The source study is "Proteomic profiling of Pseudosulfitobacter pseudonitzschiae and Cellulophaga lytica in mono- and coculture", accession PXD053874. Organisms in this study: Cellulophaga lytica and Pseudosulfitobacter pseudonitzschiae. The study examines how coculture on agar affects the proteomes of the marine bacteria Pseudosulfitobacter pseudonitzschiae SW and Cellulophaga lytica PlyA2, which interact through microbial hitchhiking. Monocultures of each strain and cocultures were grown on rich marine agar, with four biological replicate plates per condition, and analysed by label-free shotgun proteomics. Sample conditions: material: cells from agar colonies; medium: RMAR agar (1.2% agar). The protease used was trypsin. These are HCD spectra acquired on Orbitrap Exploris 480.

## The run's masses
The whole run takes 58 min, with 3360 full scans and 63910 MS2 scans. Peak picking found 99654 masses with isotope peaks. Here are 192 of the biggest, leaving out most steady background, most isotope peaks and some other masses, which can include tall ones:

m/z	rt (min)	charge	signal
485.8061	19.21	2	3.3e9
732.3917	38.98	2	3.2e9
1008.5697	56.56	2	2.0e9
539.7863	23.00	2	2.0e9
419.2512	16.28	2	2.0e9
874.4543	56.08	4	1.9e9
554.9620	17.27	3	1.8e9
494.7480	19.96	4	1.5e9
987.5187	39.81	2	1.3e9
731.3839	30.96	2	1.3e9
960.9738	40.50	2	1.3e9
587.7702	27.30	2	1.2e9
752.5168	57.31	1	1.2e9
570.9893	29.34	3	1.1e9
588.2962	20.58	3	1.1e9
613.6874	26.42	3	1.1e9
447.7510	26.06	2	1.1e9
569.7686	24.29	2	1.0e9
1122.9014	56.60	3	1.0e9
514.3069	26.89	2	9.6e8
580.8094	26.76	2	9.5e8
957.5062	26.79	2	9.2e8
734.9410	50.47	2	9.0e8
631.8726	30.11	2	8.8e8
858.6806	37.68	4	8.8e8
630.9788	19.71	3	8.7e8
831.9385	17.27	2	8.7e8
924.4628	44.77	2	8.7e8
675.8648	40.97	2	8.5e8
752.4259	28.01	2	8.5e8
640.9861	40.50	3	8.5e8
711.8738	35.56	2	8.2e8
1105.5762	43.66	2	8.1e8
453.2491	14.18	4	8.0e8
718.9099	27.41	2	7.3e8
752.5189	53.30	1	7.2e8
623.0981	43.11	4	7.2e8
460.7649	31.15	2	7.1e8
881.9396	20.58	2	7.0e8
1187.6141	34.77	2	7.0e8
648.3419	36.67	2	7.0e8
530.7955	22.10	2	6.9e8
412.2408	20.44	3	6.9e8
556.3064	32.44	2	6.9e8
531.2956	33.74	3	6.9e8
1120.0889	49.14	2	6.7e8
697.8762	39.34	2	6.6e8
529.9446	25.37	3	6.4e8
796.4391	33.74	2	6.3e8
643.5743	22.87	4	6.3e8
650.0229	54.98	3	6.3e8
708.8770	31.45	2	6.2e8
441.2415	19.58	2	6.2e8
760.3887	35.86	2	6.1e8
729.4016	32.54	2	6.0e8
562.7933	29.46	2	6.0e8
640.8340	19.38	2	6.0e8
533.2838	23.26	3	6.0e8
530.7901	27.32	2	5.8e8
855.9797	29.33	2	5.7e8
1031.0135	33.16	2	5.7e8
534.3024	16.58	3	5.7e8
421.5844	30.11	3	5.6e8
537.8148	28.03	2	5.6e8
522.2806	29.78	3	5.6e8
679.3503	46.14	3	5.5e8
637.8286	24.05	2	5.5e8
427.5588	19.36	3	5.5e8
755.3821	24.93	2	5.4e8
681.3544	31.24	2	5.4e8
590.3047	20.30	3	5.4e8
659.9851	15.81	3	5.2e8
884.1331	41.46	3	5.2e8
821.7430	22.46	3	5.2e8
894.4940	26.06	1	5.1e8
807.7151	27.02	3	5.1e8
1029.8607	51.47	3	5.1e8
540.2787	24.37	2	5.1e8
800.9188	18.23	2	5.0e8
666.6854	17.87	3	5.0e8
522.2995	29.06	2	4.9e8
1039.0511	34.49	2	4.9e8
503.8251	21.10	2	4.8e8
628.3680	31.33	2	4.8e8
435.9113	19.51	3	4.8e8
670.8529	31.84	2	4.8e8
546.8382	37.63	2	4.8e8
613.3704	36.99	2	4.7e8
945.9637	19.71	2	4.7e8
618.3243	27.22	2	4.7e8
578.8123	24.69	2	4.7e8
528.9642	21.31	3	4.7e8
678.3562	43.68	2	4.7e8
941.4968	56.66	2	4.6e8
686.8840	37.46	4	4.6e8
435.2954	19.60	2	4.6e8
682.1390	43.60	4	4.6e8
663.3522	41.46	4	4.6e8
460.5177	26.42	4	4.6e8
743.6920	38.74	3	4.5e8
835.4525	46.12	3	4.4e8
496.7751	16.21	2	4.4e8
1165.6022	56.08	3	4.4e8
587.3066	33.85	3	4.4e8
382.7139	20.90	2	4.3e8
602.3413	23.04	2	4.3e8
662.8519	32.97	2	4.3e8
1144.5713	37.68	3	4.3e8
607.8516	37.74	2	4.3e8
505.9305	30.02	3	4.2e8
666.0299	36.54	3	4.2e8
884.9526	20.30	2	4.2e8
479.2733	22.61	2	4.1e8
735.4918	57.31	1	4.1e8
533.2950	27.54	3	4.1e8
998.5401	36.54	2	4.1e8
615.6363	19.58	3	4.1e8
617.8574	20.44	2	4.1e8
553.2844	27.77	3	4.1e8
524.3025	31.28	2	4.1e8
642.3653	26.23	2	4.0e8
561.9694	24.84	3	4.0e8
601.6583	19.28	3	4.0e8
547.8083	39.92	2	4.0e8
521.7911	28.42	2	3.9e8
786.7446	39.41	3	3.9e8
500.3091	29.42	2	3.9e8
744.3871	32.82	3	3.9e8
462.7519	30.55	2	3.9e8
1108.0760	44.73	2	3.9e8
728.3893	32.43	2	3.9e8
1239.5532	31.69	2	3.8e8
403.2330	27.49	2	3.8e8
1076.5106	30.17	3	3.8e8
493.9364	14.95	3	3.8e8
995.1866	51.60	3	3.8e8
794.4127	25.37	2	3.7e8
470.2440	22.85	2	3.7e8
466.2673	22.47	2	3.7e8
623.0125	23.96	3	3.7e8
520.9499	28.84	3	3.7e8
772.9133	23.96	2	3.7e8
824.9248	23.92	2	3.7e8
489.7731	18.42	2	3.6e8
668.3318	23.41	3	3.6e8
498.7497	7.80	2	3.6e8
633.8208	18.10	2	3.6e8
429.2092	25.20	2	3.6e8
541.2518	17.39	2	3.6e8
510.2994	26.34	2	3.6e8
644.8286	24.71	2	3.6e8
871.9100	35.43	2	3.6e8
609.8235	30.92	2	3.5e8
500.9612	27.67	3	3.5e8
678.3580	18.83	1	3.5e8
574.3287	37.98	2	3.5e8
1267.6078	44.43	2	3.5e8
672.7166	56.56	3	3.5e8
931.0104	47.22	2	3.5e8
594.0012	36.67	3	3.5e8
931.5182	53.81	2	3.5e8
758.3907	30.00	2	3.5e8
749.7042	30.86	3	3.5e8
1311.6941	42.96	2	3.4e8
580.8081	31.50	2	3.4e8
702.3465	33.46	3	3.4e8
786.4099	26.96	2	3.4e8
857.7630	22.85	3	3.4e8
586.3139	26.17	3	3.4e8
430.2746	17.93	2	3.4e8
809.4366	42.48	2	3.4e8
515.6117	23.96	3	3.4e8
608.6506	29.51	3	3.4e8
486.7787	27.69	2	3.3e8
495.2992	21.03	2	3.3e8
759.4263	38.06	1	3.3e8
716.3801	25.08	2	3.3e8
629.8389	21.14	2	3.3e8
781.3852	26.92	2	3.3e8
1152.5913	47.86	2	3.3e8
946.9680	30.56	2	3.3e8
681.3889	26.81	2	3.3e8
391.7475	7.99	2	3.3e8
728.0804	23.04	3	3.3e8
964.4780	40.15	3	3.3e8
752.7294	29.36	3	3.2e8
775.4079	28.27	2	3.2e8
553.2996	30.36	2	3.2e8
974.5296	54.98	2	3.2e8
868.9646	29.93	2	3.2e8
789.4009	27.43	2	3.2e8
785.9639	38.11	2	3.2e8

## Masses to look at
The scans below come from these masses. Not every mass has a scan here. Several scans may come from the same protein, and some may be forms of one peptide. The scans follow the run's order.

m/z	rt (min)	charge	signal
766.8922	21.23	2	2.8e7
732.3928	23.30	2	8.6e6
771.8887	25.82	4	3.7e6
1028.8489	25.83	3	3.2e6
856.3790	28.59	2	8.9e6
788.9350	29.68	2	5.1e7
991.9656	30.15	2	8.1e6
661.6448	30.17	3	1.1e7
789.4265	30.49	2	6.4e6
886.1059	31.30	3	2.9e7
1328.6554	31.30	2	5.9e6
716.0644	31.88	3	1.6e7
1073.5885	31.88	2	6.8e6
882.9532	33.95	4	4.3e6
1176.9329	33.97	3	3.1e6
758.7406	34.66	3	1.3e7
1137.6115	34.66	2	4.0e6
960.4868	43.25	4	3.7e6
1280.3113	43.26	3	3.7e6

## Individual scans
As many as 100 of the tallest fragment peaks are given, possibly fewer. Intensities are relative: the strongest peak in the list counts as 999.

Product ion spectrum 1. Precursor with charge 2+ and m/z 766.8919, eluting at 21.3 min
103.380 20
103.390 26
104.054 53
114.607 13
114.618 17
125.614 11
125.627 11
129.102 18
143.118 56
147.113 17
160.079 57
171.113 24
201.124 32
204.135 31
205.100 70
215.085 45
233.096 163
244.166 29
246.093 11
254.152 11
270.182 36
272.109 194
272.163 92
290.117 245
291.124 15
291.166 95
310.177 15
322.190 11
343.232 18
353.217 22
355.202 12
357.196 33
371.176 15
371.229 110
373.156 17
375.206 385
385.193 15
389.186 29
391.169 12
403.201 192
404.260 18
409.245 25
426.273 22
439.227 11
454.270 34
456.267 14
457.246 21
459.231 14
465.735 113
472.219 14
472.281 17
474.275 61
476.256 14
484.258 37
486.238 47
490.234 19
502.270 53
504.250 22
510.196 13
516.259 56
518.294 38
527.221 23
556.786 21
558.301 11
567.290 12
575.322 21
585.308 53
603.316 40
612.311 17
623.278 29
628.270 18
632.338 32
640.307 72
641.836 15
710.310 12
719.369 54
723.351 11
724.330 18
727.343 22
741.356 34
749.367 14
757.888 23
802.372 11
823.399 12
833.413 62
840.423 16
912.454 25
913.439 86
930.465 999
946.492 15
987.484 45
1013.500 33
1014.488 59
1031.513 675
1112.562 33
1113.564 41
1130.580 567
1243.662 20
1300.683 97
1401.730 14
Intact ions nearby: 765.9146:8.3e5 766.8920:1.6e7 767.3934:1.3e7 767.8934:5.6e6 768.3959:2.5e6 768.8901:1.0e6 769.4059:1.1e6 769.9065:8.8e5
Fragment assignments: 147.113 y1 +K | 204.135 y2 +G | 291.166 y3 +S | 518.294 y5 +NI | 632.338 y6 +N | 719.369 y7 +S | 833.413 y8 +N | 930.465 y9 +P | 465.735 y9^2 | 1031.513 y10 +T | 516.259 y10^2 | 1130.580 y11 +V | 1243.662 y12 +I | 1300.683 y13 +G | 1401.730 y14 +T | 233.096 b2 +MT | 290.117 b3 +G | 403.201 b4 +I | 502.270 b5 +V | 603.316 b6 +T | 129.102 y1-H2O | 912.454 y9-H2O | 913.439 y9-NH3 | 1013.500 y10-H2O | 1014.488 y10-NH3 | 1112.562 y11-H2O | 1113.564 y11-NH3 | 556.786 y11-H2O^2 | 641.836 y13-H2O^2 | 215.085 b2-H2O | 272.109 b3-H2O | 385.193 b4-H2O | 484.258 b5-H2O | 585.308 b6-H2O | 205.100 a2 | 375.206 a4 | 474.275 a5 | 575.322 a6 | 757.888 p-H2O^2 | 143.118 GI-CO internal | 171.113 GI internal | 201.124 VT internal | 270.182 GIV internal | 371.229 TGIV internal | 527.221 PNSNN internal | 640.307 PNSNNI internal | 104.054 M immonium
Leading candidate: MTGIVTPNSNNISGK
ID confidence: 0.99
Alternatives: none
Protein: Amidohydrolase (Celly_0272, F0RH69)

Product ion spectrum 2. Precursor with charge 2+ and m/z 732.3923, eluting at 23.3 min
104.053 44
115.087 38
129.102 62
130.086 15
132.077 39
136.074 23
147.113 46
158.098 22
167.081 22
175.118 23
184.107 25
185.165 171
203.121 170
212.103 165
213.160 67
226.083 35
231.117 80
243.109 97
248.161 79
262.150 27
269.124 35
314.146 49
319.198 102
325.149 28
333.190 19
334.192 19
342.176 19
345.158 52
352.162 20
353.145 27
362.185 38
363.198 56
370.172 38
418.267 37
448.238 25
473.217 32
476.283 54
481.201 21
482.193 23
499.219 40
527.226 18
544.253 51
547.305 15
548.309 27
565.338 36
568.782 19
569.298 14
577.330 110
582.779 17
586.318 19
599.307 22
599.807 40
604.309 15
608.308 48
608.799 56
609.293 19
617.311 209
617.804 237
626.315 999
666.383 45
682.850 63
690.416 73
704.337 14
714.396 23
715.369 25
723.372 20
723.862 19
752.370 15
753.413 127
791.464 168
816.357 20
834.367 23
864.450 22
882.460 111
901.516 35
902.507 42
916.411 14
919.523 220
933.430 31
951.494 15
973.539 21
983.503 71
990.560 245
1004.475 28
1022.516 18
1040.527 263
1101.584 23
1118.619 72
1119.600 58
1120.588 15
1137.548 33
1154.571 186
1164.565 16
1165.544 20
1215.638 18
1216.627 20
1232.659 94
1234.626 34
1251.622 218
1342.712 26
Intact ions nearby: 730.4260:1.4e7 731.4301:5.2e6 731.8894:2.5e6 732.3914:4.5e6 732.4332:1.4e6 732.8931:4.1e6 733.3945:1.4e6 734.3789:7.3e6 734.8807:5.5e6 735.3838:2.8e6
Fragment assignments: 147.113 y1 +K | 248.161 y2 +T | 319.198 y3 +A | 418.267 y4 +V | 565.338 y5 +F | 666.383 y6 +T | 753.413 y7 +S | 882.460 y8 +E | 983.503 y9 +T | 1040.527 y10 +G | 1154.571 y11 +N | 1251.622 y12 +P | 626.315 y12^2 | 682.850 y13^2 +L | 213.160 b2 +VL | 1216.627 b12 | 129.102 y1-H2O | 130.086 y1-NH3 | 548.309 y5-NH3 | 864.450 y8-H2O | 1022.516 y10-H2O | 1137.548 y11-NH3 | 568.782 y11-H2O^2 | 617.311 y12-H2O^2 | 617.804 y12-NH3^2 | 185.165 a2 | 184.107 PN-CO internal | 212.103 PN internal | 269.124 PNG internal | 370.172 PNGT internal | 499.219 PNGTE internal
Leading candidate: VLPNGTESTFVATK
ID confidence: 0.99
Alternatives: none
Protein: Amidohydrolase (Celly_0272, F0RH69)

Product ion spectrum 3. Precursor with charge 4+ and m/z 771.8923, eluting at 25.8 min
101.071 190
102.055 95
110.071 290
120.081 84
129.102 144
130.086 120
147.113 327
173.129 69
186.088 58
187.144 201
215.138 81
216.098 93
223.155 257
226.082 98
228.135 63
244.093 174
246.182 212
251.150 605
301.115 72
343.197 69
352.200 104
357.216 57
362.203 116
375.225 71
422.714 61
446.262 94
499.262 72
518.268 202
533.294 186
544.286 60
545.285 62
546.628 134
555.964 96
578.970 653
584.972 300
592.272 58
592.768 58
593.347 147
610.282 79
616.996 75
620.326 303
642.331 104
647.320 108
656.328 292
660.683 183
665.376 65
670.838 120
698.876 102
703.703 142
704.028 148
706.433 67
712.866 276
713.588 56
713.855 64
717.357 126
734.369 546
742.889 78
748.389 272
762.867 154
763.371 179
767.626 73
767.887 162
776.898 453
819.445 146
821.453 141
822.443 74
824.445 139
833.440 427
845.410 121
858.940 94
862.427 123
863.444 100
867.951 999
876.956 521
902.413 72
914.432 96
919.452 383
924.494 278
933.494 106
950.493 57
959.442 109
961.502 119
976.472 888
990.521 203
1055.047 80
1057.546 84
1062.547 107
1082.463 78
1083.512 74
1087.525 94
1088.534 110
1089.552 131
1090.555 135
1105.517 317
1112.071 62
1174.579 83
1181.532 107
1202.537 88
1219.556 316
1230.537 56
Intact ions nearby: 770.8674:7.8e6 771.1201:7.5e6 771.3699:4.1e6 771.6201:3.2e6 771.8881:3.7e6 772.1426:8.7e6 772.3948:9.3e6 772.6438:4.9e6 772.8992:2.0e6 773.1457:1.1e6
Fragment assignments: 147.113 y1 +K | 246.182 y2 +V | 375.225 y3 +E | 446.262 y4 +A | 533.294 y5 +S | 620.326 y6 +S | 734.369 y7 +N | 862.427 y8 +Q | 919.452 y9 +G | 976.472 y10 +G | 1105.517 y11 +E | 1219.556 y12 +N | 610.282 y12^2 | 251.150 b2 +HL | 352.200 b3 +T | 593.347 b6 +AGI | 706.433 b7 +I | 821.453 b8 +D | 950.493 b9 +E | 544.286 b10^2 +H | 1174.579 b11 +S | 656.328 b12^2 +H | 712.866 b13^2 +I | 748.389 b14^2 +A | 499.262 b14^3 | 776.898 b15^2 +G | 518.268 b15^3 | 833.440 b16^2 +L | 555.964 b16^3 | 876.956 b17^2 +S | 584.972 b17^3 | 933.494 b18^2 +I | 990.521 b19^2 +N | 660.683 b19^3 | 1055.047 b20^2 +E | 703.703 b20^3 | 1112.071 b22^2 +GG | 129.102 y1-H2O | 130.086 y1-NH3 | 357.216 y3-H2O | 845.410 y8-NH3 | 422.714 y8-H2O^2 | 959.442 y10-NH3 | 1202.537 y12-NH3 | 647.320 b12-H2O^2 | 767.887 b15-H2O^2 | 824.445 b16-H2O^2 | 867.951 b17-H2O^2 | 924.494 b18-H2O^2 | 223.155 a2 | 767.626 p-NH3^4 | 186.088 GQ internal | 187.144 LT-CO internal | 215.138 LT internal | 216.098 NE-CO internal | 226.082 NE-H2O internal | 228.135 IN internal | 244.093 NE internal | 301.115 NEG internal | 343.197 LTAG internal | 101.071 Q immonium | 102.055 E immonium | 110.071 H immonium
Leading candidate: HLTAGIIDEHSHIAGLSINEGGQNSSAEVK
ID confidence: 0.99
Alternatives: none
Protein: Amidohydrolase (Celly_0272, F0RH69)

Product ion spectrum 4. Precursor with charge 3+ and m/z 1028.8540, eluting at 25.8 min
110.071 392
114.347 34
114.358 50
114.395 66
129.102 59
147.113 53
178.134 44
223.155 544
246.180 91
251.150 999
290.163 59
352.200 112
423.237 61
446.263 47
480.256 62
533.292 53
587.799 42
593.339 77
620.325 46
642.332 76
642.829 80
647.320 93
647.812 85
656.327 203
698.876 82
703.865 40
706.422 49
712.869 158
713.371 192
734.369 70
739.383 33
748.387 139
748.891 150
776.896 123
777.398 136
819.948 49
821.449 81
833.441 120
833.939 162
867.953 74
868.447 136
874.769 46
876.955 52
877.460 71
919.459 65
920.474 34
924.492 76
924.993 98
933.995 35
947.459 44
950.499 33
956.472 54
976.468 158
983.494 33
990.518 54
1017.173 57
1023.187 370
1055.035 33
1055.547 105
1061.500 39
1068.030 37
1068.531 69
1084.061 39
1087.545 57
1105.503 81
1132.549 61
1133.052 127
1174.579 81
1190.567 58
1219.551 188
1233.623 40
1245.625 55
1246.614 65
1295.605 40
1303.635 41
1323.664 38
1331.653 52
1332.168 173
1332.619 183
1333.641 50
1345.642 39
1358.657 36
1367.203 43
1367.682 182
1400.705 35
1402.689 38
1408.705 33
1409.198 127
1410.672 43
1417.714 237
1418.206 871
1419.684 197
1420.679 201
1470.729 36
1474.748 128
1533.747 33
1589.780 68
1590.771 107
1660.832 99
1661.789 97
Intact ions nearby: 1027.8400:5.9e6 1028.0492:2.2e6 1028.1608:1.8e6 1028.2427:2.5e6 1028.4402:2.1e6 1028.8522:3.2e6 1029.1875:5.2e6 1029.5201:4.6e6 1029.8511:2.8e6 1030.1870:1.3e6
Same neutral mass as scan 3, in a different charge state and at about the same time. Shared peaks include scan 3's y4, y5, y6, y7, y9, y10, y11 and y12.
Fragment assignments: 147.113 y1 +K | 246.180 y2 +V | 446.263 y4 +AE | 533.292 y5 +S | 620.325 y6 +S | 734.369 y7 +N | 919.459 y9 +GQ | 976.468 y10 +G | 1105.503 y11 +E | 1219.551 y12 +N | 1332.619 y13 +I | 1419.684 y14 +S | 1589.780 y16 +GL | 1660.832 y17 +A | 1068.030 y21^2 | 1132.549 y22^2 +E | 1246.614 y24^2 +ID | 1331.653 y26^2 +GI | 1417.714 y28^2 +TA | 251.150 b2 +HL | 352.200 b3 +T | 423.237 b4 +A | 480.256 b5 +G | 593.339 b6 +I | 706.422 b7 +I | 821.449 b8 +D | 950.499 b9 +E | 1087.545 b10 +H | 1174.579 b11 +S | 587.799 b11^2 | 656.327 b12^2 +H | 712.869 b13^2 +I | 748.387 b14^2 +A | 776.896 b15^2 +G | 833.441 b16^2 +L | 876.955 b17^2 +S | 990.518 b19^2 +IN | 1055.035 b20^2 +E | 129.102 y1-H2O | 947.459 y19-NH3^2 | 1358.657 y27-NH3^2 | 1408.705 y28-H2O^2 | 1409.198 y28-NH3^2 | 647.320 b12-H2O^2 | 703.865 b13-H2O^2 | 739.383 b14-H2O^2 | 867.953 b17-H2O^2 | 924.492 b18-H2O^2 | 223.155 a2 | 1023.187 p-NH3^3 | 110.071 H immonium | 713.371 b13^2+i | 748.891 b14^2+i | 777.398 b15^2+i | 833.939 b16^2+i | 868.447 b17-H2O^2+i | 877.460 b17^2+i | 924.993 b18-H2O^2+i | 1068.531 y21^2+i | 1133.052 y22^2+i | 1420.679 y14+i | 1590.771 y16+i
Leading candidate: HLTAGIIDEHSHIAGLSINEGGQNSSAEVK
ID confidence: 0.99
Alternatives: none
Protein: Amidohydrolase (Celly_0272, F0RH69)

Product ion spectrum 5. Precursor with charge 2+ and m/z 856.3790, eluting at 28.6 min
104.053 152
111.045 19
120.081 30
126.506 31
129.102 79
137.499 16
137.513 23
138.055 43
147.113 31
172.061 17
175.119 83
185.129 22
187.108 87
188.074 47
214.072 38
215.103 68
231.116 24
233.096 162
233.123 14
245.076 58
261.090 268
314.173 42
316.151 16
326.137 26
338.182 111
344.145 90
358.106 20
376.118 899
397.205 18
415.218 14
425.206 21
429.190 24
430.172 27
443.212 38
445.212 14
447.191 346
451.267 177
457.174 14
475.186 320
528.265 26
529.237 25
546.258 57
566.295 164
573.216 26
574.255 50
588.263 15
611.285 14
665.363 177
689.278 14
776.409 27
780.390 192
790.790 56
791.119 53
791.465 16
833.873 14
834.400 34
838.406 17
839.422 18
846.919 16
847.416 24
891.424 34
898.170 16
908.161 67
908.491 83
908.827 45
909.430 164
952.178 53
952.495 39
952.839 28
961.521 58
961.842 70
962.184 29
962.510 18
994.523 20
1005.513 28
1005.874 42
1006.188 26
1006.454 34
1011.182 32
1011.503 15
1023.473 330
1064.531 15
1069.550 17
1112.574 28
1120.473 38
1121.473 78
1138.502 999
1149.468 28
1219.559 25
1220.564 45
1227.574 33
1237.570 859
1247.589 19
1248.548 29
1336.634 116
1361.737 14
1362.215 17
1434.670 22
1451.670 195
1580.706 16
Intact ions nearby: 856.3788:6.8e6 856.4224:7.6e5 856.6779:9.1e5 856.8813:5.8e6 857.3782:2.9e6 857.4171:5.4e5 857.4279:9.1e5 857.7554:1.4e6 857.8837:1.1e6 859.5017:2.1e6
Fragment assignments: 175.119 y1 +R | 338.182 y2 +Y | 451.267 y3 +I | 566.295 y4 +D | 665.363 y5 +V | 780.390 y6 +D | 909.430 y7 +E | 1023.473 y8 +N | 1138.502 y9 +D | 1237.570 y10 +V | 1336.634 y11 +V | 1451.670 y12 +D | 1580.706 y13 +E | 261.090 b2 +ME | 376.118 b3 +D | 475.186 b4 +V | 574.255 b5 +V | 689.278 b6 +D | 891.424 y7-H2O | 1006.454 y8-NH3 | 1121.473 y9-NH3 | 1219.559 y10-H2O | 358.106 b3-H2O | 457.174 b4-H2O | 233.096 a2 | 447.191 a4 | 546.258 a5 | 187.108 DV-CO internal | 215.103 DV internal | 245.076 ED internal | 314.173 DVV internal | 326.137 EDV-H2O internal | 344.145 EDV internal | 443.212 EDVV internal | 104.053 M immonium
Leading candidate: MEDVVDNEDVDIYR
ID confidence: 0.99
Alternatives: none
Protein: Amidohydrolase (Celly_0272, F0RH69)

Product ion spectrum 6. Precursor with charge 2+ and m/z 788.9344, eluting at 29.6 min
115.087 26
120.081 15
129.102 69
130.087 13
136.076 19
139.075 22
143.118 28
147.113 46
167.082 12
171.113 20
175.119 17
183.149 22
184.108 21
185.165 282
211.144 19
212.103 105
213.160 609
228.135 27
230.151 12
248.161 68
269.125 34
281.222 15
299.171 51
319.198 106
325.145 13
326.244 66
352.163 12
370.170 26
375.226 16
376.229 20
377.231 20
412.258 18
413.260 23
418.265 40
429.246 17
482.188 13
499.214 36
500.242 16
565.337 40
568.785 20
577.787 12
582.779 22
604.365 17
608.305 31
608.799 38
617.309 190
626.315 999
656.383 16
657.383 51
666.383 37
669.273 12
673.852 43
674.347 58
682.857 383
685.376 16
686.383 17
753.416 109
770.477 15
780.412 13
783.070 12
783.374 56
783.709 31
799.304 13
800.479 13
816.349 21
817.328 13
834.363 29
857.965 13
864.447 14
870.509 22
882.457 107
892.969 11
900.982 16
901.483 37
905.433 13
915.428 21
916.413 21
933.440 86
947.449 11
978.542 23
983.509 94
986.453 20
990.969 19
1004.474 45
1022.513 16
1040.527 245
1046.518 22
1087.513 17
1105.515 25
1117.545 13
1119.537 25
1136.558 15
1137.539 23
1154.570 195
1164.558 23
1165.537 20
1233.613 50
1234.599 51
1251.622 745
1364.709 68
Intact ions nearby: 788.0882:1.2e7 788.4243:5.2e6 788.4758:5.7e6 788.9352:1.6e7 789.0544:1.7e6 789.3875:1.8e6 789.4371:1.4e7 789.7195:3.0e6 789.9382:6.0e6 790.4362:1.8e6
Relative to scan 2, the neutral mass is about 113.08 Da heavier. Recurring here: scan 2's y7, y8, y9, y10, y11, y12, y12^2 and y13^2. Shifted by that mass: that scan's b2 to 326.244 (b3 here).
Fragment assignments: 147.113 y1 +K | 248.161 y2 +T | 319.198 y3 +A | 418.265 y4 +V | 565.337 y5 +F | 666.383 y6 +T | 753.416 y7 +S | 882.457 y8 +E | 983.509 y9 +T | 1040.527 y10 +G | 1154.570 y11 +N | 577.787 y11^2 | 1251.622 y12 +P | 626.315 y12^2 | 1364.709 y13 +L | 682.857 y13^2 | 213.160 b2 +LV | 326.244 b3 +L | 129.102 y1-H2O | 130.087 y1-NH3 | 230.151 y2-H2O | 864.447 y8-H2O | 1022.513 y10-H2O | 1136.558 y11-H2O | 1137.539 y11-NH3 | 568.785 y11-H2O^2 | 1233.613 y12-H2O | 1234.599 y12-NH3 | 617.309 y12-H2O^2 | 673.852 y13-H2O^2 | 674.347 y13-NH3^2 | 185.165 a2 | 780.412 p-NH3^2 | 143.118 VA-CO internal | 171.113 VA internal | 183.149 LP-CO internal | 184.108 PN-CO internal | 211.144 LP internal | 212.103 PN internal | 269.125 PNG internal | 370.170 PNGT internal | 499.214 PNGTE internal | 120.081 F immonium
Leading candidate: LVLPNGTESTFVATK
ID confidence: 0.99
Alternatives: none
Protein: Amidohydrolase (Celly_0272, F0RH69)

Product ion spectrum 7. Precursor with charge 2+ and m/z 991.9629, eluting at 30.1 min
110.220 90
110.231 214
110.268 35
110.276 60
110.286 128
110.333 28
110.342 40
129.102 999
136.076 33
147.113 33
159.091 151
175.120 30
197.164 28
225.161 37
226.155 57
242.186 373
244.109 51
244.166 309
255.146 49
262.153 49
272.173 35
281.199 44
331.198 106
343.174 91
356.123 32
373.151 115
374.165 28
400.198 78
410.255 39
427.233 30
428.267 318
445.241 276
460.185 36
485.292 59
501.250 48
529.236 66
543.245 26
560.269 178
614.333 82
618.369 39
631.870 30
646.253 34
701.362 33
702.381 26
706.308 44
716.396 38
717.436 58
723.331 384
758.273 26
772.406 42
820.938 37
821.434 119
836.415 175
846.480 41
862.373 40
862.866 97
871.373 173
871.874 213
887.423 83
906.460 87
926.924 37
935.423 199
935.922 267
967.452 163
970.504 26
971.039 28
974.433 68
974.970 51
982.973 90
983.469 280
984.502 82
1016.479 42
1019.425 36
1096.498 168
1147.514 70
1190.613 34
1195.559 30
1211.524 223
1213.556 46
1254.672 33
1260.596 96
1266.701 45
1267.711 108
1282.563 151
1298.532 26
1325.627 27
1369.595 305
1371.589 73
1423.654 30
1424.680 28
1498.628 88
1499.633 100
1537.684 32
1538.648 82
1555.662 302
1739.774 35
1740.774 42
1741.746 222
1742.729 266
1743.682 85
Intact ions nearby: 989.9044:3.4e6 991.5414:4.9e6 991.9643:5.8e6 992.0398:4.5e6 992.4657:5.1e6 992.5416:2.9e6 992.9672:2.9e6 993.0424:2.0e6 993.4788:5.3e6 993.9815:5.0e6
Fragment assignments: 147.113 y1 +K | 244.166 y2 +P | 331.198 y3 +S | 445.241 y4 +N | 560.269 y5 +D | 723.331 y6 +Y | 836.415 y7 +I | 967.452 y8 +M | 1096.498 y9 +E | 1211.524 y10 +D | 1282.563 y11 +A | 1369.595 y12 +S | 1498.628 y13 +E | 1555.662 y14 +G | 1741.746 y15 +W | 871.373 y15^2 | 935.423 y16^2 +K | 242.186 b2 +LK | 428.267 b3 +W | 485.292 b4 +G | 614.333 b5 +E | 701.362 b6 +S | 772.406 b7 +A | 887.423 b8 +D | 1016.479 b9 +E | 1147.514 b10 +M | 1260.596 b11 +I | 1423.654 b12 +Y | 1739.774 b15 +DNS | 129.102 y1-H2O | 226.155 y2-H2O | 427.233 y4-H2O | 543.245 y5-NH3 | 706.308 y6-NH3 | 1538.648 y14-NH3 | 862.373 y15-H2O^2 | 862.866 y15-NH3^2 | 225.161 b2-NH3 | 410.255 b3-H2O | 244.109 WG internal | 373.151 WGE internal | 460.185 WGES internal | 501.250 KWGE internal | 136.076 Y immonium | 159.091 W immonium | 871.874 y15^2+i | 935.922 y16^2+i | 1499.633 y13+i | 1740.774 b15+i
Leading candidate: LKWGESADEMIYDNSPK
ID confidence: 0.99
Alternatives: none
Protein: Amidohydrolase (Celly_0272, F0RH69)

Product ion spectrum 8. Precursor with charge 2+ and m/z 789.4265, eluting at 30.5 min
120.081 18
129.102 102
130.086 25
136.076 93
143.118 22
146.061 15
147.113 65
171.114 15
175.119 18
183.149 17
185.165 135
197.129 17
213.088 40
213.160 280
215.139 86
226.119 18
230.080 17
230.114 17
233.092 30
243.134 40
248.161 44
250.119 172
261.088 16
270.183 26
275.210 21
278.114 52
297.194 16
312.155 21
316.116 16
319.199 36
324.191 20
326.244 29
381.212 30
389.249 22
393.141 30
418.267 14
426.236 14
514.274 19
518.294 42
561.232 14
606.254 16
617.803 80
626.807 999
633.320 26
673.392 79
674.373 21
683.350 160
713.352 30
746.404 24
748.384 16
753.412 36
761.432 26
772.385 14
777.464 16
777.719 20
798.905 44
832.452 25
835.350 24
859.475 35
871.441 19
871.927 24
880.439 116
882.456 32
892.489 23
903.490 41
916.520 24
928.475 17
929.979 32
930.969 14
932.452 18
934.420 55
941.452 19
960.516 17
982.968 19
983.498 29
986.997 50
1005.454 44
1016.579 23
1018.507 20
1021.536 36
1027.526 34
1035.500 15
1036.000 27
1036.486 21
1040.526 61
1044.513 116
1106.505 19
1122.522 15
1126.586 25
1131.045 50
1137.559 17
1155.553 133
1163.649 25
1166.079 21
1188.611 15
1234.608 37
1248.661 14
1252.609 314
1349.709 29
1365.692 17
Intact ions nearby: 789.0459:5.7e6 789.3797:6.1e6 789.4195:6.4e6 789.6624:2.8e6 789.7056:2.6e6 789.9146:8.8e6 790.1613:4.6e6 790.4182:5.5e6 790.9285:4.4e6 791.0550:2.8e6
Relative to scan 6, this peptide measures about 0.98 Da heavier. Shared peaks include scan 6's y1, y2, y3, y4, y7, y8, y9 and y10. Moved by the same mass, divided by the ion's charge: scan 6's y11 to 1155.553, y12 to 1252.609, y12^2 to 626.807, y13 to 1365.692, y13^2 to 683.350.
Fragment assignments: 147.113 y1 +K | 248.161 y2 +T | 319.199 y3 +A | 418.267 y4 +V | 753.412 y7 +STF | 882.456 y8 +E | 983.498 y9 +T | 1040.526 y10 +G | 1155.553 y11 +N[Deamidated] | 1252.609 y12 +P | 626.807 y12^2 | 1365.692 y13 +L | 683.350 y13^2 | 213.160 b2 +LV | 326.244 b3 +L | 129.102 y1-H2O | 130.086 y1-NH3 | 617.803 y12-H2O^2 | 185.165 a2 | 143.118 VA-CO internal | 171.114 VA internal | 213.088 PN[Deamidated] internal | 120.081 F immonium
Leading candidate: LVLPN[Deamidated]GTESTFVATK
ID confidence: 0.99
Alternatives: none
Protein: Amidohydrolase (Celly_0272, F0RH69)

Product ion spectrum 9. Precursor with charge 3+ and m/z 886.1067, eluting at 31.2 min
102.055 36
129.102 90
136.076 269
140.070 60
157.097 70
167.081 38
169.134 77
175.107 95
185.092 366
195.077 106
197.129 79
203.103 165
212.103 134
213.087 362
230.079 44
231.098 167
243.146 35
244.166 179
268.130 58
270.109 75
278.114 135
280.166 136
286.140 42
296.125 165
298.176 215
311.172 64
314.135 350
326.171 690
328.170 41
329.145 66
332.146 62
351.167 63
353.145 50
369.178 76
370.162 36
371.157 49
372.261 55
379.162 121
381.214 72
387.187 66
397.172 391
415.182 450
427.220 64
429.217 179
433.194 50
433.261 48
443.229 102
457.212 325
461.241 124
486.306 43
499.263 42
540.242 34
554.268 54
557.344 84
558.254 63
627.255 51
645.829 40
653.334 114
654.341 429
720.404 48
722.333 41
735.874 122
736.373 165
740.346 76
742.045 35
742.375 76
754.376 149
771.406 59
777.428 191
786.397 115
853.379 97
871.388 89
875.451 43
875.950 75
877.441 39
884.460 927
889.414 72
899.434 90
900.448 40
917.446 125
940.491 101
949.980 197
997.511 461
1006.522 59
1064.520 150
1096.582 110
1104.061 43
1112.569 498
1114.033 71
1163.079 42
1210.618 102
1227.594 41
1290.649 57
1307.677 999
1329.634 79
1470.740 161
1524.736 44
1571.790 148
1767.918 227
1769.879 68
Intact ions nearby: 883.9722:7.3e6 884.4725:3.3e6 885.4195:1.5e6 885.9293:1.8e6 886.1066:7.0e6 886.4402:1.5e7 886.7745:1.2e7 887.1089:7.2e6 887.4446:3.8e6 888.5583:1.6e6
Fragment assignments: 244.166 y2 +PK | 372.261 y3 +K | 486.306 y4 +N | 557.344 y5 +A | 720.404 y6 +Y | 777.428 y7 +G | 940.491 y8 +Y | 997.511 y9 +G | 499.263 y9^2 | 1096.582 y10 +V | 1210.618 y11 +N | 1307.677 y12 +P | 654.341 y12^2 | 1470.740 y13 +Y | 735.874 y13^2 | 1571.790 y14 +T | 786.397 y14^2 | 1767.918 y16 +PV | 884.460 y16^2 | 949.980 y17^2 +M | 1006.522 y18^2 +L | 1112.569 y20^2 +PD | 1163.079 y21^2 +T | 231.098 b2 +ET | 332.146 b3 +T | 433.194 b4 +T | 129.102 y1-H2O | 1290.649 y12-NH3 | 645.829 y12-NH3^2 | 875.451 y16-H2O^2 | 875.950 y16-NH3^2 | 213.087 b2-H2O | 314.135 b3-H2O | 415.182 b4-H2O | 740.346 b7-H2O | 871.388 b8-H2O | 102.055 a1 | 203.103 a2 | 157.097 VG internal | 169.134 PV-CO internal | 197.129 PV internal | 212.103 PN internal | 243.146 NK internal | 278.114 GYG internal | 280.166 PVT-H2O internal | 298.176 PVT internal | 311.172 PNV internal | 326.171 PDL internal | 328.170 MPV internal | 427.220 TPDL internal | 429.217 MPVT internal | 457.212 PDLM internal | 461.241 PVTY internal | 554.268 PDLMP internal | 653.334 PDLMPV internal | 136.076 Y immonium | 736.373 y13^2+i
Leading candidate: ETTTPDLMPVTYPNVGYGYANKPK
ID confidence: 0.99
Alternatives: none
Protein: Amidohydrolase (Celly_0272, F0RH69)

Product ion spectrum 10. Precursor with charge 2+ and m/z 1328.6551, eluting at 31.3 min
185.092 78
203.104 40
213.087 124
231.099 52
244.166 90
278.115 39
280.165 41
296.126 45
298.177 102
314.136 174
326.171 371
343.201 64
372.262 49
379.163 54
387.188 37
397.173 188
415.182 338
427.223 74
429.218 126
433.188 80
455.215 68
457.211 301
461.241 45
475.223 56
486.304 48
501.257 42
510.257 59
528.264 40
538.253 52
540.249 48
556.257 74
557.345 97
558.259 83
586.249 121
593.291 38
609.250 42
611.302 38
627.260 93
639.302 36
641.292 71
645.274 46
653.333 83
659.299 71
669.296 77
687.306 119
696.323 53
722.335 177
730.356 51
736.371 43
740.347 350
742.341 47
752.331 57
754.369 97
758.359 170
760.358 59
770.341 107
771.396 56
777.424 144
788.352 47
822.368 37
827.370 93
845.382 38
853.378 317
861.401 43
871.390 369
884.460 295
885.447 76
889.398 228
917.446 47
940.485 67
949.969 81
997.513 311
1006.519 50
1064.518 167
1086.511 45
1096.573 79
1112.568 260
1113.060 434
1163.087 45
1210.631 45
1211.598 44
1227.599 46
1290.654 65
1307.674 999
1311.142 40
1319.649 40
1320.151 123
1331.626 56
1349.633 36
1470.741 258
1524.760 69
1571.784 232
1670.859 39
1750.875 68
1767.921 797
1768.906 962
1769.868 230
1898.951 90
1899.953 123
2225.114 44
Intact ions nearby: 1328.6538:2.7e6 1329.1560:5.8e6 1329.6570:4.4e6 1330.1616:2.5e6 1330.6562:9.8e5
The same neutral mass as scan 9, at another charge and at about the same time. Shared peaks include that scan's y13, y14, y16, y16^2, y17^2, y18^2, y20^2 and y21^2.
Fragment assignments: 244.166 y2 +PK | 372.262 y3 +K | 486.304 y4 +N | 557.345 y5 +A | 777.424 y7 +GY | 940.485 y8 +Y | 997.513 y9 +G | 1096.573 y10 +V | 1210.631 y11 +N | 1307.674 y12 +P | 1470.741 y13 +Y | 1571.784 y14 +T | 1670.859 y15 +V | 1767.921 y16 +P | 884.460 y16^2 | 1898.951 y17 +M | 949.969 y17^2 | 1006.519 y18^2 +L | 1112.568 y20^2 +PD | 1163.087 y21^2 +T | 231.099 b2 +ET | 433.188 b4 +TT | 645.274 b6 +PD | 758.359 b7 +L | 889.398 b8 +M | 1349.633 b12 | 1290.654 y12-NH3 | 1750.875 y16-NH3 | 213.087 b2-H2O | 314.136 b3-H2O | 415.182 b4-H2O | 627.260 b6-H2O | 740.347 b7-H2O | 871.390 b8-H2O | 1331.626 b12-H2O | 203.104 a2 | 861.401 a8 | 1319.649 p-H2O^2 | 1320.151 p-NH3^2 | 278.115 GYG internal | 280.165 PVT-H2O internal | 298.177 PVT internal | 326.171 PDL internal | 427.223 TPDL internal | 429.218 MPVT internal | 457.211 PDLM internal | 461.241 PVTY internal | 653.333 PDLMPV internal | 1899.953 y17+i
Leading candidate: ETTTPDLMPVTYPNVGYGYANKPK
ID confidence: 0.99
Alternatives: none
Protein: Amidohydrolase (Celly_0272, F0RH69)

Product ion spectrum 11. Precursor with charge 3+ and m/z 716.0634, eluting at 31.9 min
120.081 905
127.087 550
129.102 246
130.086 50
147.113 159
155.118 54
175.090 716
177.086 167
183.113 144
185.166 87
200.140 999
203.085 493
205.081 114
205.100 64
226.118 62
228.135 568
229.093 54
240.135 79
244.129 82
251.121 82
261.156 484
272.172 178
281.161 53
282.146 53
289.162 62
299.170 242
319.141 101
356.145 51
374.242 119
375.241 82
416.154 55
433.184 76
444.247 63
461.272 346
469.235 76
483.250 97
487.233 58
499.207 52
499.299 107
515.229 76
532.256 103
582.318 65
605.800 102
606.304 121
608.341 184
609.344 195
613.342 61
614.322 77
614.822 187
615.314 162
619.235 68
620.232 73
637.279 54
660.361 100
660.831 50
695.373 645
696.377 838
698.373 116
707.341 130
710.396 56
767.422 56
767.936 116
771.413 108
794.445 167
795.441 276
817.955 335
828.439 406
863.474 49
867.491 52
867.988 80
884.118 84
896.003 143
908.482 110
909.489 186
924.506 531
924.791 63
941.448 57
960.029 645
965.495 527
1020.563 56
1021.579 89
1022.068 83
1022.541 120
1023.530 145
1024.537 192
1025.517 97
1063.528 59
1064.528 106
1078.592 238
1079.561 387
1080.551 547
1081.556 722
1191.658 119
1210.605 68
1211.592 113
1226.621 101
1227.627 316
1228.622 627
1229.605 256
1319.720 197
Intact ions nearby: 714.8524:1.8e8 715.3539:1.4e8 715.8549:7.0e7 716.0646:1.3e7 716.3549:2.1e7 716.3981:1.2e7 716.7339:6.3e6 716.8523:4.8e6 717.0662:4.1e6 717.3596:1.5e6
Fragment assignments: 289.162 y3 +GGR | 499.299 y5 +PI | 771.413 y8 +SAN | 828.439 y9 +G | 965.495 y10 +H | 483.250 y10^2 | 1078.592 y11 +L | 1191.658 y12 +L | 1319.720 y13 +Q | 660.361 y13^2 | 817.955 y16^2 +TTI | 867.491 y17^2 +V | 896.003 y18^2 +G | 924.506 y19^2 +G | 960.029 y20^2 +A | 228.135 b2 +NL | 299.170 b3 +A | 613.342 b7 | 767.422 b16^2 | 281.161 b3-H2O | 282.146 b3-NH3 | 696.377 b8-H2O | 200.140 a2 | 710.396 p-NH3^3 | 444.247 TTIQ internal | 867.988 y17^2+i
Leading candidate: NLAGGVTTIQLLHGSANPIGGR
ID confidence: 0.99
Alternatives: none
Protein: Amidohydrolase (Celly_0272, F0RH69)
Probably co-isolated: AMFGNNVSFSINK, charge 2, m/z 714.85; its peaks: 147.113 y1 | 203.085 b2 | 261.156 y2 | 374.242 y3 | 461.272 y4 | 608.341 y5 | 695.373 y6 | 794.445 y7 | 908.482 y8 | 1226.621 y11

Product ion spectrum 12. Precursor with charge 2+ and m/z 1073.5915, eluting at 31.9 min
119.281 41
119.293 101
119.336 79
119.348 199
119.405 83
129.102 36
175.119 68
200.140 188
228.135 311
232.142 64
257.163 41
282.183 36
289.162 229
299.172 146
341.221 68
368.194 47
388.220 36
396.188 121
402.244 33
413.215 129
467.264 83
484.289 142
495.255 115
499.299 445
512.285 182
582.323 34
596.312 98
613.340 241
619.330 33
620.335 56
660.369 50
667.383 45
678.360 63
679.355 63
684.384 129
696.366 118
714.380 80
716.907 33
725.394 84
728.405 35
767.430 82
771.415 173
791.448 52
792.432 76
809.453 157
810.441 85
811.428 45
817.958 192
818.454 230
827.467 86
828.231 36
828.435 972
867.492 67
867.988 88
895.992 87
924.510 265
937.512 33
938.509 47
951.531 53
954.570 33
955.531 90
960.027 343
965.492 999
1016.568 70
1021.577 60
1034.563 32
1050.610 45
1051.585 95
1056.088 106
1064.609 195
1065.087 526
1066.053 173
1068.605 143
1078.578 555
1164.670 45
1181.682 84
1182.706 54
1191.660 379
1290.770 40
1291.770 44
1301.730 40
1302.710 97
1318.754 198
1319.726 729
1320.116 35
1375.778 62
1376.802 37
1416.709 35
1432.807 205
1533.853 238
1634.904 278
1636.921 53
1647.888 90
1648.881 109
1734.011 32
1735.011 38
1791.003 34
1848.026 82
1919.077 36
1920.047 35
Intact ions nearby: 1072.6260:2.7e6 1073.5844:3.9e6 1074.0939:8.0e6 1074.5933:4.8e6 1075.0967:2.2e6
Same neutral mass as scan 11, at another charge and at about the same time. The peaks in common include scan 11's y12, y13, y13^2, y16^2, y17^2, y18^2, y19^2 and y20^2.
Fragment assignments: 175.119 y1 +R | 232.142 y2 +G | 289.162 y3 +G | 402.244 y4 +I | 499.299 y5 +P | 684.384 y7 +AN | 771.415 y8 +S | 828.435 y9 +G | 965.492 y10 +H | 1078.578 y11 +L | 1191.660 y12 +L | 1319.726 y13 +Q | 660.369 y13^2 | 1432.807 y14 +I | 716.907 y14^2 | 1634.904 y16 +TT | 817.958 y16^2 | 867.492 y17^2 +V | 1791.003 y18 +G | 895.992 y18^2 | 1848.026 y19 +G | 924.510 y19^2 | 1919.077 y20 +A | 960.027 y20^2 | 1016.568 y21^2 +L | 228.135 b2 +NL | 299.172 b3 +A | 413.215 b5 +GG | 512.285 b6 +V | 613.340 b7 +T | 714.380 b8 +T | 827.467 b9 +I | 955.531 b10 +Q | 1068.605 b11 +L | 1181.682 b12 +L | 1318.754 b13 +H | 1375.778 b14 +G | 1533.853 b16 +SA | 767.430 b16^2 | 1647.888 b17 +N | 1302.710 y13-NH3 | 951.531 y20-NH3^2 | 396.188 b5-NH3 | 495.255 b6-NH3 | 596.312 b7-NH3 | 696.366 b8-H2O | 809.453 b9-H2O | 810.441 b9-NH3 | 937.512 b10-H2O | 938.509 b10-NH3 | 1050.610 b11-H2O | 1051.585 b11-NH3 | 1164.670 b12-NH3 | 1301.730 b13-NH3 | 200.140 a2 | 484.289 a6 | 1065.087 p-NH3^2 | 818.454 y16^2+i | 867.988 y17^2+i | 1648.881 b17+i
Leading candidate: NLAGGVTTIQLLHGSANPIGGR
ID confidence: 0.99
Alternatives: none
Protein: Amidohydrolase (Celly_0272, F0RH69)

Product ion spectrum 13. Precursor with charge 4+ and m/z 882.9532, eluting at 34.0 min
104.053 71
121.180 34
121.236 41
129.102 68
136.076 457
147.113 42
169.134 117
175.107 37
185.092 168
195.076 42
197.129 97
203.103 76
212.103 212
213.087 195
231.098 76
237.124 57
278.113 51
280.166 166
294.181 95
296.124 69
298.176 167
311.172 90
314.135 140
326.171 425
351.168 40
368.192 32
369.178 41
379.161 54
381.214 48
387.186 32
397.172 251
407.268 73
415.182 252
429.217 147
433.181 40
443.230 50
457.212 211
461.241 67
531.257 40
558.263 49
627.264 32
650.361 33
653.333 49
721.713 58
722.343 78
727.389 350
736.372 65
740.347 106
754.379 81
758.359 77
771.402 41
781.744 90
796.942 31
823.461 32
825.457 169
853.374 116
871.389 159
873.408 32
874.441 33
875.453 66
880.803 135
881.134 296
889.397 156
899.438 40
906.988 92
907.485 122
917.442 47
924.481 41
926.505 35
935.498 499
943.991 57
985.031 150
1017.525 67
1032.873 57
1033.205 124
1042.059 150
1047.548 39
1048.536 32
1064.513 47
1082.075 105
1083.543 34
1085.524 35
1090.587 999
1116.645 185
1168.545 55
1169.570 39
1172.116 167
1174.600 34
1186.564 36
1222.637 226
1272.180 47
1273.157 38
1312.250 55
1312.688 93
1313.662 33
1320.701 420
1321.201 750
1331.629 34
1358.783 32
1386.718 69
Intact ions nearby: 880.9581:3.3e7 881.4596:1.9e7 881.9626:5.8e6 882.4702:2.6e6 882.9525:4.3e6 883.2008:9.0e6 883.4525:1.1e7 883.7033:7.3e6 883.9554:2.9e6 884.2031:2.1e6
Relative to scan 9, this peptide measures about 872.49 Da heavier. Shared peaks include scan 9's b2. Shifted by that mass, divided by the ion's charge: that scan's y2 to 1116.645 (y9 here), y4 to 1358.783 (y11 here), y9^2 to 935.498 (y16^2 here), y12^2 to 1090.587 (y19^2 here), y13^2 to 1172.116 (y20^2 here).
Fragment assignments: 147.113 y1 +K | 294.181 y2 +F | 407.268 y3 +L | 1116.645 y9 | 1358.783 y11 +NK | 796.942 y13^2 +YA | 825.457 y14^2 +G | 906.988 y15^2 +Y | 935.498 y16^2 +G | 985.031 y17^2 +V | 1042.059 y18^2 +N | 1090.587 y19^2 +P | 727.389 y19^3 | 1172.116 y20^2 +Y | 781.744 y20^3 | 1222.637 y21^2 +T | 1272.180 y22^2 +V | 1320.701 y23^2 +P | 880.803 y23^3 | 924.481 y24^3 +M | 1032.873 y27^3 +PDL | 231.098 b2 +ET | 758.359 b7 | 889.397 b8 +M | 1085.524 b10 +PV | 1186.564 b11 +T | 129.102 y1-H2O | 926.505 y16-H2O^2 | 1082.075 y19-NH3^2 | 213.087 b2-H2O | 314.135 b3-H2O | 415.182 b4-H2O | 627.264 b6-H2O | 740.347 b7-H2O | 871.389 b8-H2O | 1168.545 b11-H2O | 1331.629 b12-H2O | 203.103 a2 | 169.134 PV-CO internal | 197.129 PV internal | 212.103 PN internal | 278.113 GYG internal | 280.166 PVT-H2O internal | 298.176 PVT internal | 311.172 PNV internal | 326.171 PDL internal | 368.192 PNVG internal | 429.217 MPVT internal | 457.212 PDLM internal | 461.241 PVTY internal | 531.257 PNVGY internal | 653.333 PDLMPV internal | 104.053 M immonium | 136.076 Y immonium | 881.134 y23^3+i | 907.485 y15^2+i | 1033.205 y27^3+i | 1321.201 y23^2+i
Leading candidate: ETTTPDLMPVTYPNVGYGYANKPKQENILFK
ID confidence: 0.99
Alternatives: none
Protein: Amidohydrolase (Celly_0272, F0RH69)

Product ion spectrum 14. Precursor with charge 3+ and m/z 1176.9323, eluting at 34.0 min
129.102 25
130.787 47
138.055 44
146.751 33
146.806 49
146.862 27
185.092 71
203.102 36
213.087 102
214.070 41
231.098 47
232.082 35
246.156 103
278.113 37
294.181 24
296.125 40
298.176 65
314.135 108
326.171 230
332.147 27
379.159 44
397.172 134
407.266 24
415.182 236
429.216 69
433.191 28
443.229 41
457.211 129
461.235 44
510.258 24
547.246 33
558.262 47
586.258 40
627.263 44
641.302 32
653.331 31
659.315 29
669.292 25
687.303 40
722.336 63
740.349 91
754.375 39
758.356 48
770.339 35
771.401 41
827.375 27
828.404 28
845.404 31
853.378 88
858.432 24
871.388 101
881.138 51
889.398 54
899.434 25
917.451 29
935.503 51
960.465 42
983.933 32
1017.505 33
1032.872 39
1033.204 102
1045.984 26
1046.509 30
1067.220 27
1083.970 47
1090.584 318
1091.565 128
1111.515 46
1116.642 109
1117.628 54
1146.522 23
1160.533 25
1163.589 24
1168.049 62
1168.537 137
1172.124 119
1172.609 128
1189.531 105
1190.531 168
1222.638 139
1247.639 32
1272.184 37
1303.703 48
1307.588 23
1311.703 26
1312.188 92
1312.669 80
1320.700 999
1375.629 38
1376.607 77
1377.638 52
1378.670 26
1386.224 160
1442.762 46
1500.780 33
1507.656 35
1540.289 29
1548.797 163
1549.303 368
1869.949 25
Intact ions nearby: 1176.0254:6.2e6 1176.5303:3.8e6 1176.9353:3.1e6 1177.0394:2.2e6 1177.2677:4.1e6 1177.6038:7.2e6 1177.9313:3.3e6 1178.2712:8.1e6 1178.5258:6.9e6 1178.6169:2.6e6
Same neutral mass as scan 13, in a different charge state and at about the same time. Recurring here: scan 13's y3, y9, y16^2, y19^2, y20^2, y21^2, y22^2 and y23^2.
Fragment assignments: 294.181 y2 +FK | 407.266 y3 +L | 1116.642 y9 | 935.503 y16^2 | 1090.584 y19^2 +PNV | 1172.124 y20^2 +Y | 1222.638 y21^2 +T | 1272.184 y22^2 +V | 1320.700 y23^2 +P | 1386.224 y24^2 +M | 1442.762 y25^2 +L | 1548.797 y27^2 +PD | 231.098 b2 +ET | 332.147 b3 +T | 433.191 b4 +T | 758.356 b7 +PDL | 889.398 b8 +M | 129.102 y1-H2O | 1163.589 y20-NH3^2 | 1311.703 y23-H2O^2 | 1312.188 y23-NH3^2 | 1540.289 y27-NH3^2 | 213.087 b2-H2O | 314.135 b3-H2O | 415.182 b4-H2O | 627.263 b6-H2O | 740.349 b7-H2O | 871.388 b8-H2O | 203.102 a2 | 278.113 GYG internal | 298.176 PVT internal | 326.171 PDL internal | 429.216 MPVT internal | 457.211 PDLM internal | 653.331 PDLMPV internal | 1549.303 y27^2+i
Leading candidate: ETTTPDLMPVTYPNVGYGYANKPKQENILFK
ID confidence: 0.90
Alternatives: none
Protein: Amidohydrolase (Celly_0272, F0RH69)

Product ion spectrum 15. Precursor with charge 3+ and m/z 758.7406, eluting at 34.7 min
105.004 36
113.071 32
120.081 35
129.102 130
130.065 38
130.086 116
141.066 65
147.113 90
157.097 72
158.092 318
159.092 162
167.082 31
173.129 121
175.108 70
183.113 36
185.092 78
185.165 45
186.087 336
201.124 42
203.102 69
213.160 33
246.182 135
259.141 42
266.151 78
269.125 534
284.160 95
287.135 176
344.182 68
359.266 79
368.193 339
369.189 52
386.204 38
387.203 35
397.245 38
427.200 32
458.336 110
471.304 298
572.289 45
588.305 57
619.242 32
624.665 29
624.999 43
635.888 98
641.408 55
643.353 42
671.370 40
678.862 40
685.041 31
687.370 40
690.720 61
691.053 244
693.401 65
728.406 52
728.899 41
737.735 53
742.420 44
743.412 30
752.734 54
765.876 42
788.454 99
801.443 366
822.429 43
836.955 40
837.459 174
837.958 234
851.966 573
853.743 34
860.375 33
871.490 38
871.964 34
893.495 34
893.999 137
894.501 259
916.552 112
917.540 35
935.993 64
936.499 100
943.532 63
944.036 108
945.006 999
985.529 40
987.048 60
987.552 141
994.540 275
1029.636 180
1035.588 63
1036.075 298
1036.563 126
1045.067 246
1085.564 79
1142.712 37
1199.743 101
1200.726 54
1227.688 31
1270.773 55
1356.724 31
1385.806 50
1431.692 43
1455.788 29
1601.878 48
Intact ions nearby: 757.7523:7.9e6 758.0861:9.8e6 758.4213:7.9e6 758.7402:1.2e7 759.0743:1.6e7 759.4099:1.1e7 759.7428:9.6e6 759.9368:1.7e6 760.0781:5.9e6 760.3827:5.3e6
Fragment assignments: 147.113 y1 +K | 246.182 y2 +V | 359.266 y3 +L | 458.336 y4 +V | 788.454 y7 +NTD | 916.552 y8 +K | 1029.636 y9 +L | 1142.712 y10 +I | 1199.743 y11 +G | 1270.773 y12 +A | 635.888 y12^2 | 1385.806 y13 +D | 693.401 y13^2 | 1601.878 y15 +SE | 801.443 y15^2 | 851.966 y16^2 +T | 945.006 y17^2 +W | 994.540 y18^2 +V | 1045.067 y19^2 +T | 186.087 b2 +NA | 287.135 b3 +T | 386.204 b4 +V | 572.289 b5 +W | 129.102 y1-H2O | 130.086 y1-NH3 | 935.993 y17-H2O^2 | 936.499 y17-NH3^2 | 985.529 y18-H2O^2 | 1036.563 y19-NH3^2 | 269.125 b3-H2O | 368.193 b4-H2O | 158.092 a2 | 259.141 a3 | 752.734 p-H2O^3 | 173.129 TV-CO internal | 183.113 TV-H2O internal | 185.165 VL-CO internal | 201.124 TV internal | 213.160 VL internal | 387.203 TVW internal | 159.092 W immonium
Leading candidate: NATVWTSEDAGILKNTDVLVK
ID confidence: 0.99
Alternatives: none
Protein: Amidohydrolase (Celly_0272, F0RH69)

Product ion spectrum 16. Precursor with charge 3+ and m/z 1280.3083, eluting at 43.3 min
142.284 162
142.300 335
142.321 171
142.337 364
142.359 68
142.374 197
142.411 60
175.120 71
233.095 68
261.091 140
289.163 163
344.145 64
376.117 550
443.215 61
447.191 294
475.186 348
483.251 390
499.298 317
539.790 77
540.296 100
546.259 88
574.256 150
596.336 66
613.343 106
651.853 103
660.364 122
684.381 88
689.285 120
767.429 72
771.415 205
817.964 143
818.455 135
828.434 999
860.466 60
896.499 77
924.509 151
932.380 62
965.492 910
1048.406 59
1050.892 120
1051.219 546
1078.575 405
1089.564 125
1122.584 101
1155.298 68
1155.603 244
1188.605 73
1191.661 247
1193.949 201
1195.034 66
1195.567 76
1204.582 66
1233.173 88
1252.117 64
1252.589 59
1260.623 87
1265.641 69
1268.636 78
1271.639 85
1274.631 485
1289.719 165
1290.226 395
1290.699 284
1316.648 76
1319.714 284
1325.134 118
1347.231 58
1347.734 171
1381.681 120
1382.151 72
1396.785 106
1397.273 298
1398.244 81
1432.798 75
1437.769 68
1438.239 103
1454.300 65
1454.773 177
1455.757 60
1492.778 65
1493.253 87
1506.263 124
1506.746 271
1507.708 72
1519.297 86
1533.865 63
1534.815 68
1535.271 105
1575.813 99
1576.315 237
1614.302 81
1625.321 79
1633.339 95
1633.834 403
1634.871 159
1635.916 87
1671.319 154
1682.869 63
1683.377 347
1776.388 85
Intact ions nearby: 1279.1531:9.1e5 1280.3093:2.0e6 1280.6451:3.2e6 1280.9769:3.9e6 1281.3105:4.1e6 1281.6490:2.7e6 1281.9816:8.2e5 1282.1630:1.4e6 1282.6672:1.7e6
Compared with scan 12, this peptide measures about 1692.73 Da heavier. The peaks in common include scan 12's y10, y11, y12, y13, y13^2, y14, y16^2 and y19^2.
Fragment assignments: 175.120 y1 +R | 289.163 y3 +GG | 499.298 y5 +PI | 613.343 y6 +N | 684.381 y7 +A | 771.415 y8 +S | 828.434 y9 +G | 965.492 y10 +H | 483.251 y10^2 | 1078.575 y11 +L | 539.790 y11^2 | 1191.661 y12 +L | 596.336 y12^2 | 1319.714 y13 +Q | 660.364 y13^2 | 1432.798 y14 +I | 1533.865 y15 +T | 767.429 y15^2 | 817.964 y16^2 +T | 924.509 y19^2 +GGV | 1233.173 y24^2 | 1289.719 y25^2 +I | 1347.231 y26^2 +D | 1396.785 y27^2 +V | 1454.300 y28^2 +D | 1575.813 y30^2 +NE | 1633.339 y31^2 +D | 1682.869 y32^2 +V | 261.091 b2 +ME | 376.117 b3 +D | 475.186 b4 +V | 574.256 b5 +V | 689.285 b6 +D | 932.380 b8 +NE | 1506.263 b27^2 | 651.853 y13-NH3^2 | 233.095 a2 | 447.191 a4 | 546.259 a5 | 1274.631 p-NH3^3 | 344.145 EDV internal | 443.215 EDVV internal | 540.296 y11^2+i | 1290.226 y25^2+i | 1347.734 y26^2+i | 1576.315 y30^2+i
Leading candidate: MEDVVDNEDVDIYRNLAGGVTTIQLLHGSANPIGGR
ID confidence: 0.99
Alternatives: none
Protein: Amidohydrolase (Celly_0272, F0RH69)

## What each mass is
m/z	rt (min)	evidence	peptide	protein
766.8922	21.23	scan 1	MTGIVTPNSNNISGK	Amidohydrolase (F0RH69)
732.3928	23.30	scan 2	VLPNGTESTFVATK	Amidohydrolase (F0RH69)
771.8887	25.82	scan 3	HLTAGIIDEHSHIAGLSINEGGQNSSAEVK	Amidohydrolase (F0RH69)
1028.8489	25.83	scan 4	HLTAGIIDEHSHIAGLSINEGGQNSSAEVK	Amidohydrolase (F0RH69)
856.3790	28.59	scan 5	MEDVVDNEDVDIYR	Amidohydrolase (F0RH69)
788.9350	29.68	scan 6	LVLPNGTESTFVATK	Amidohydrolase (F0RH69)
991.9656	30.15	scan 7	LKWGESADEMIYDNSPK	Amidohydrolase (F0RH69)
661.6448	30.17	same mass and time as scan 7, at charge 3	LKWGESADEMIYDNSPK	Amidohydrolase (F0RH69)
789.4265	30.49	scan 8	LVLPN[Deamidated]GTESTFVATK	Amidohydrolase (F0RH69)
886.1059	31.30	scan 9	ETTTPDLMPVTYPNVGYGYANKPK	Amidohydrolase (F0RH69)
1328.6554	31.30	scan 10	ETTTPDLMPVTYPNVGYGYANKPK	Amidohydrolase (F0RH69)
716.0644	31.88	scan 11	NLAGGVTTIQLLHGSANPIGGR	Amidohydrolase (F0RH69)
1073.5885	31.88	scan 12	NLAGGVTTIQLLHGSANPIGGR	Amidohydrolase (F0RH69)
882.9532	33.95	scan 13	ETTTPDLMPVTYPNVGYGYANKPKQENILFK	Amidohydrolase (F0RH69)
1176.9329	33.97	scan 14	ETTTPDLMPVTYPNVGYGYANKPKQENILFK	Amidohydrolase (F0RH69)
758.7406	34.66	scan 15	NATVWTSEDAGILKNTDVLVK	Amidohydrolase (F0RH69)
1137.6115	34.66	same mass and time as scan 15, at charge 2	NATVWTSEDAGILKNTDVLVK	Amidohydrolase (F0RH69)
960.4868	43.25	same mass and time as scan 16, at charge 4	MEDVVDNEDVDIYRNLAGGVTTIQLLHGSANPIGGR	Amidohydrolase (F0RH69)
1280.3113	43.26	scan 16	MEDVVDNEDVDIYRNLAGGVTTIQLLHGSANPIGGR	Amidohydrolase (F0RH69)

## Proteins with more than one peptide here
- Scans 1, 2, 3, 4, 5, 6, 7, 8, 9, 10, 11, 12, 13, 14, 15 and 16: 11 peptides of Amidohydrolase (Celly_0272, F0RH69). These scans cover residues 493-522, 535-586, 611-676 and 682-698 of its 985 residues.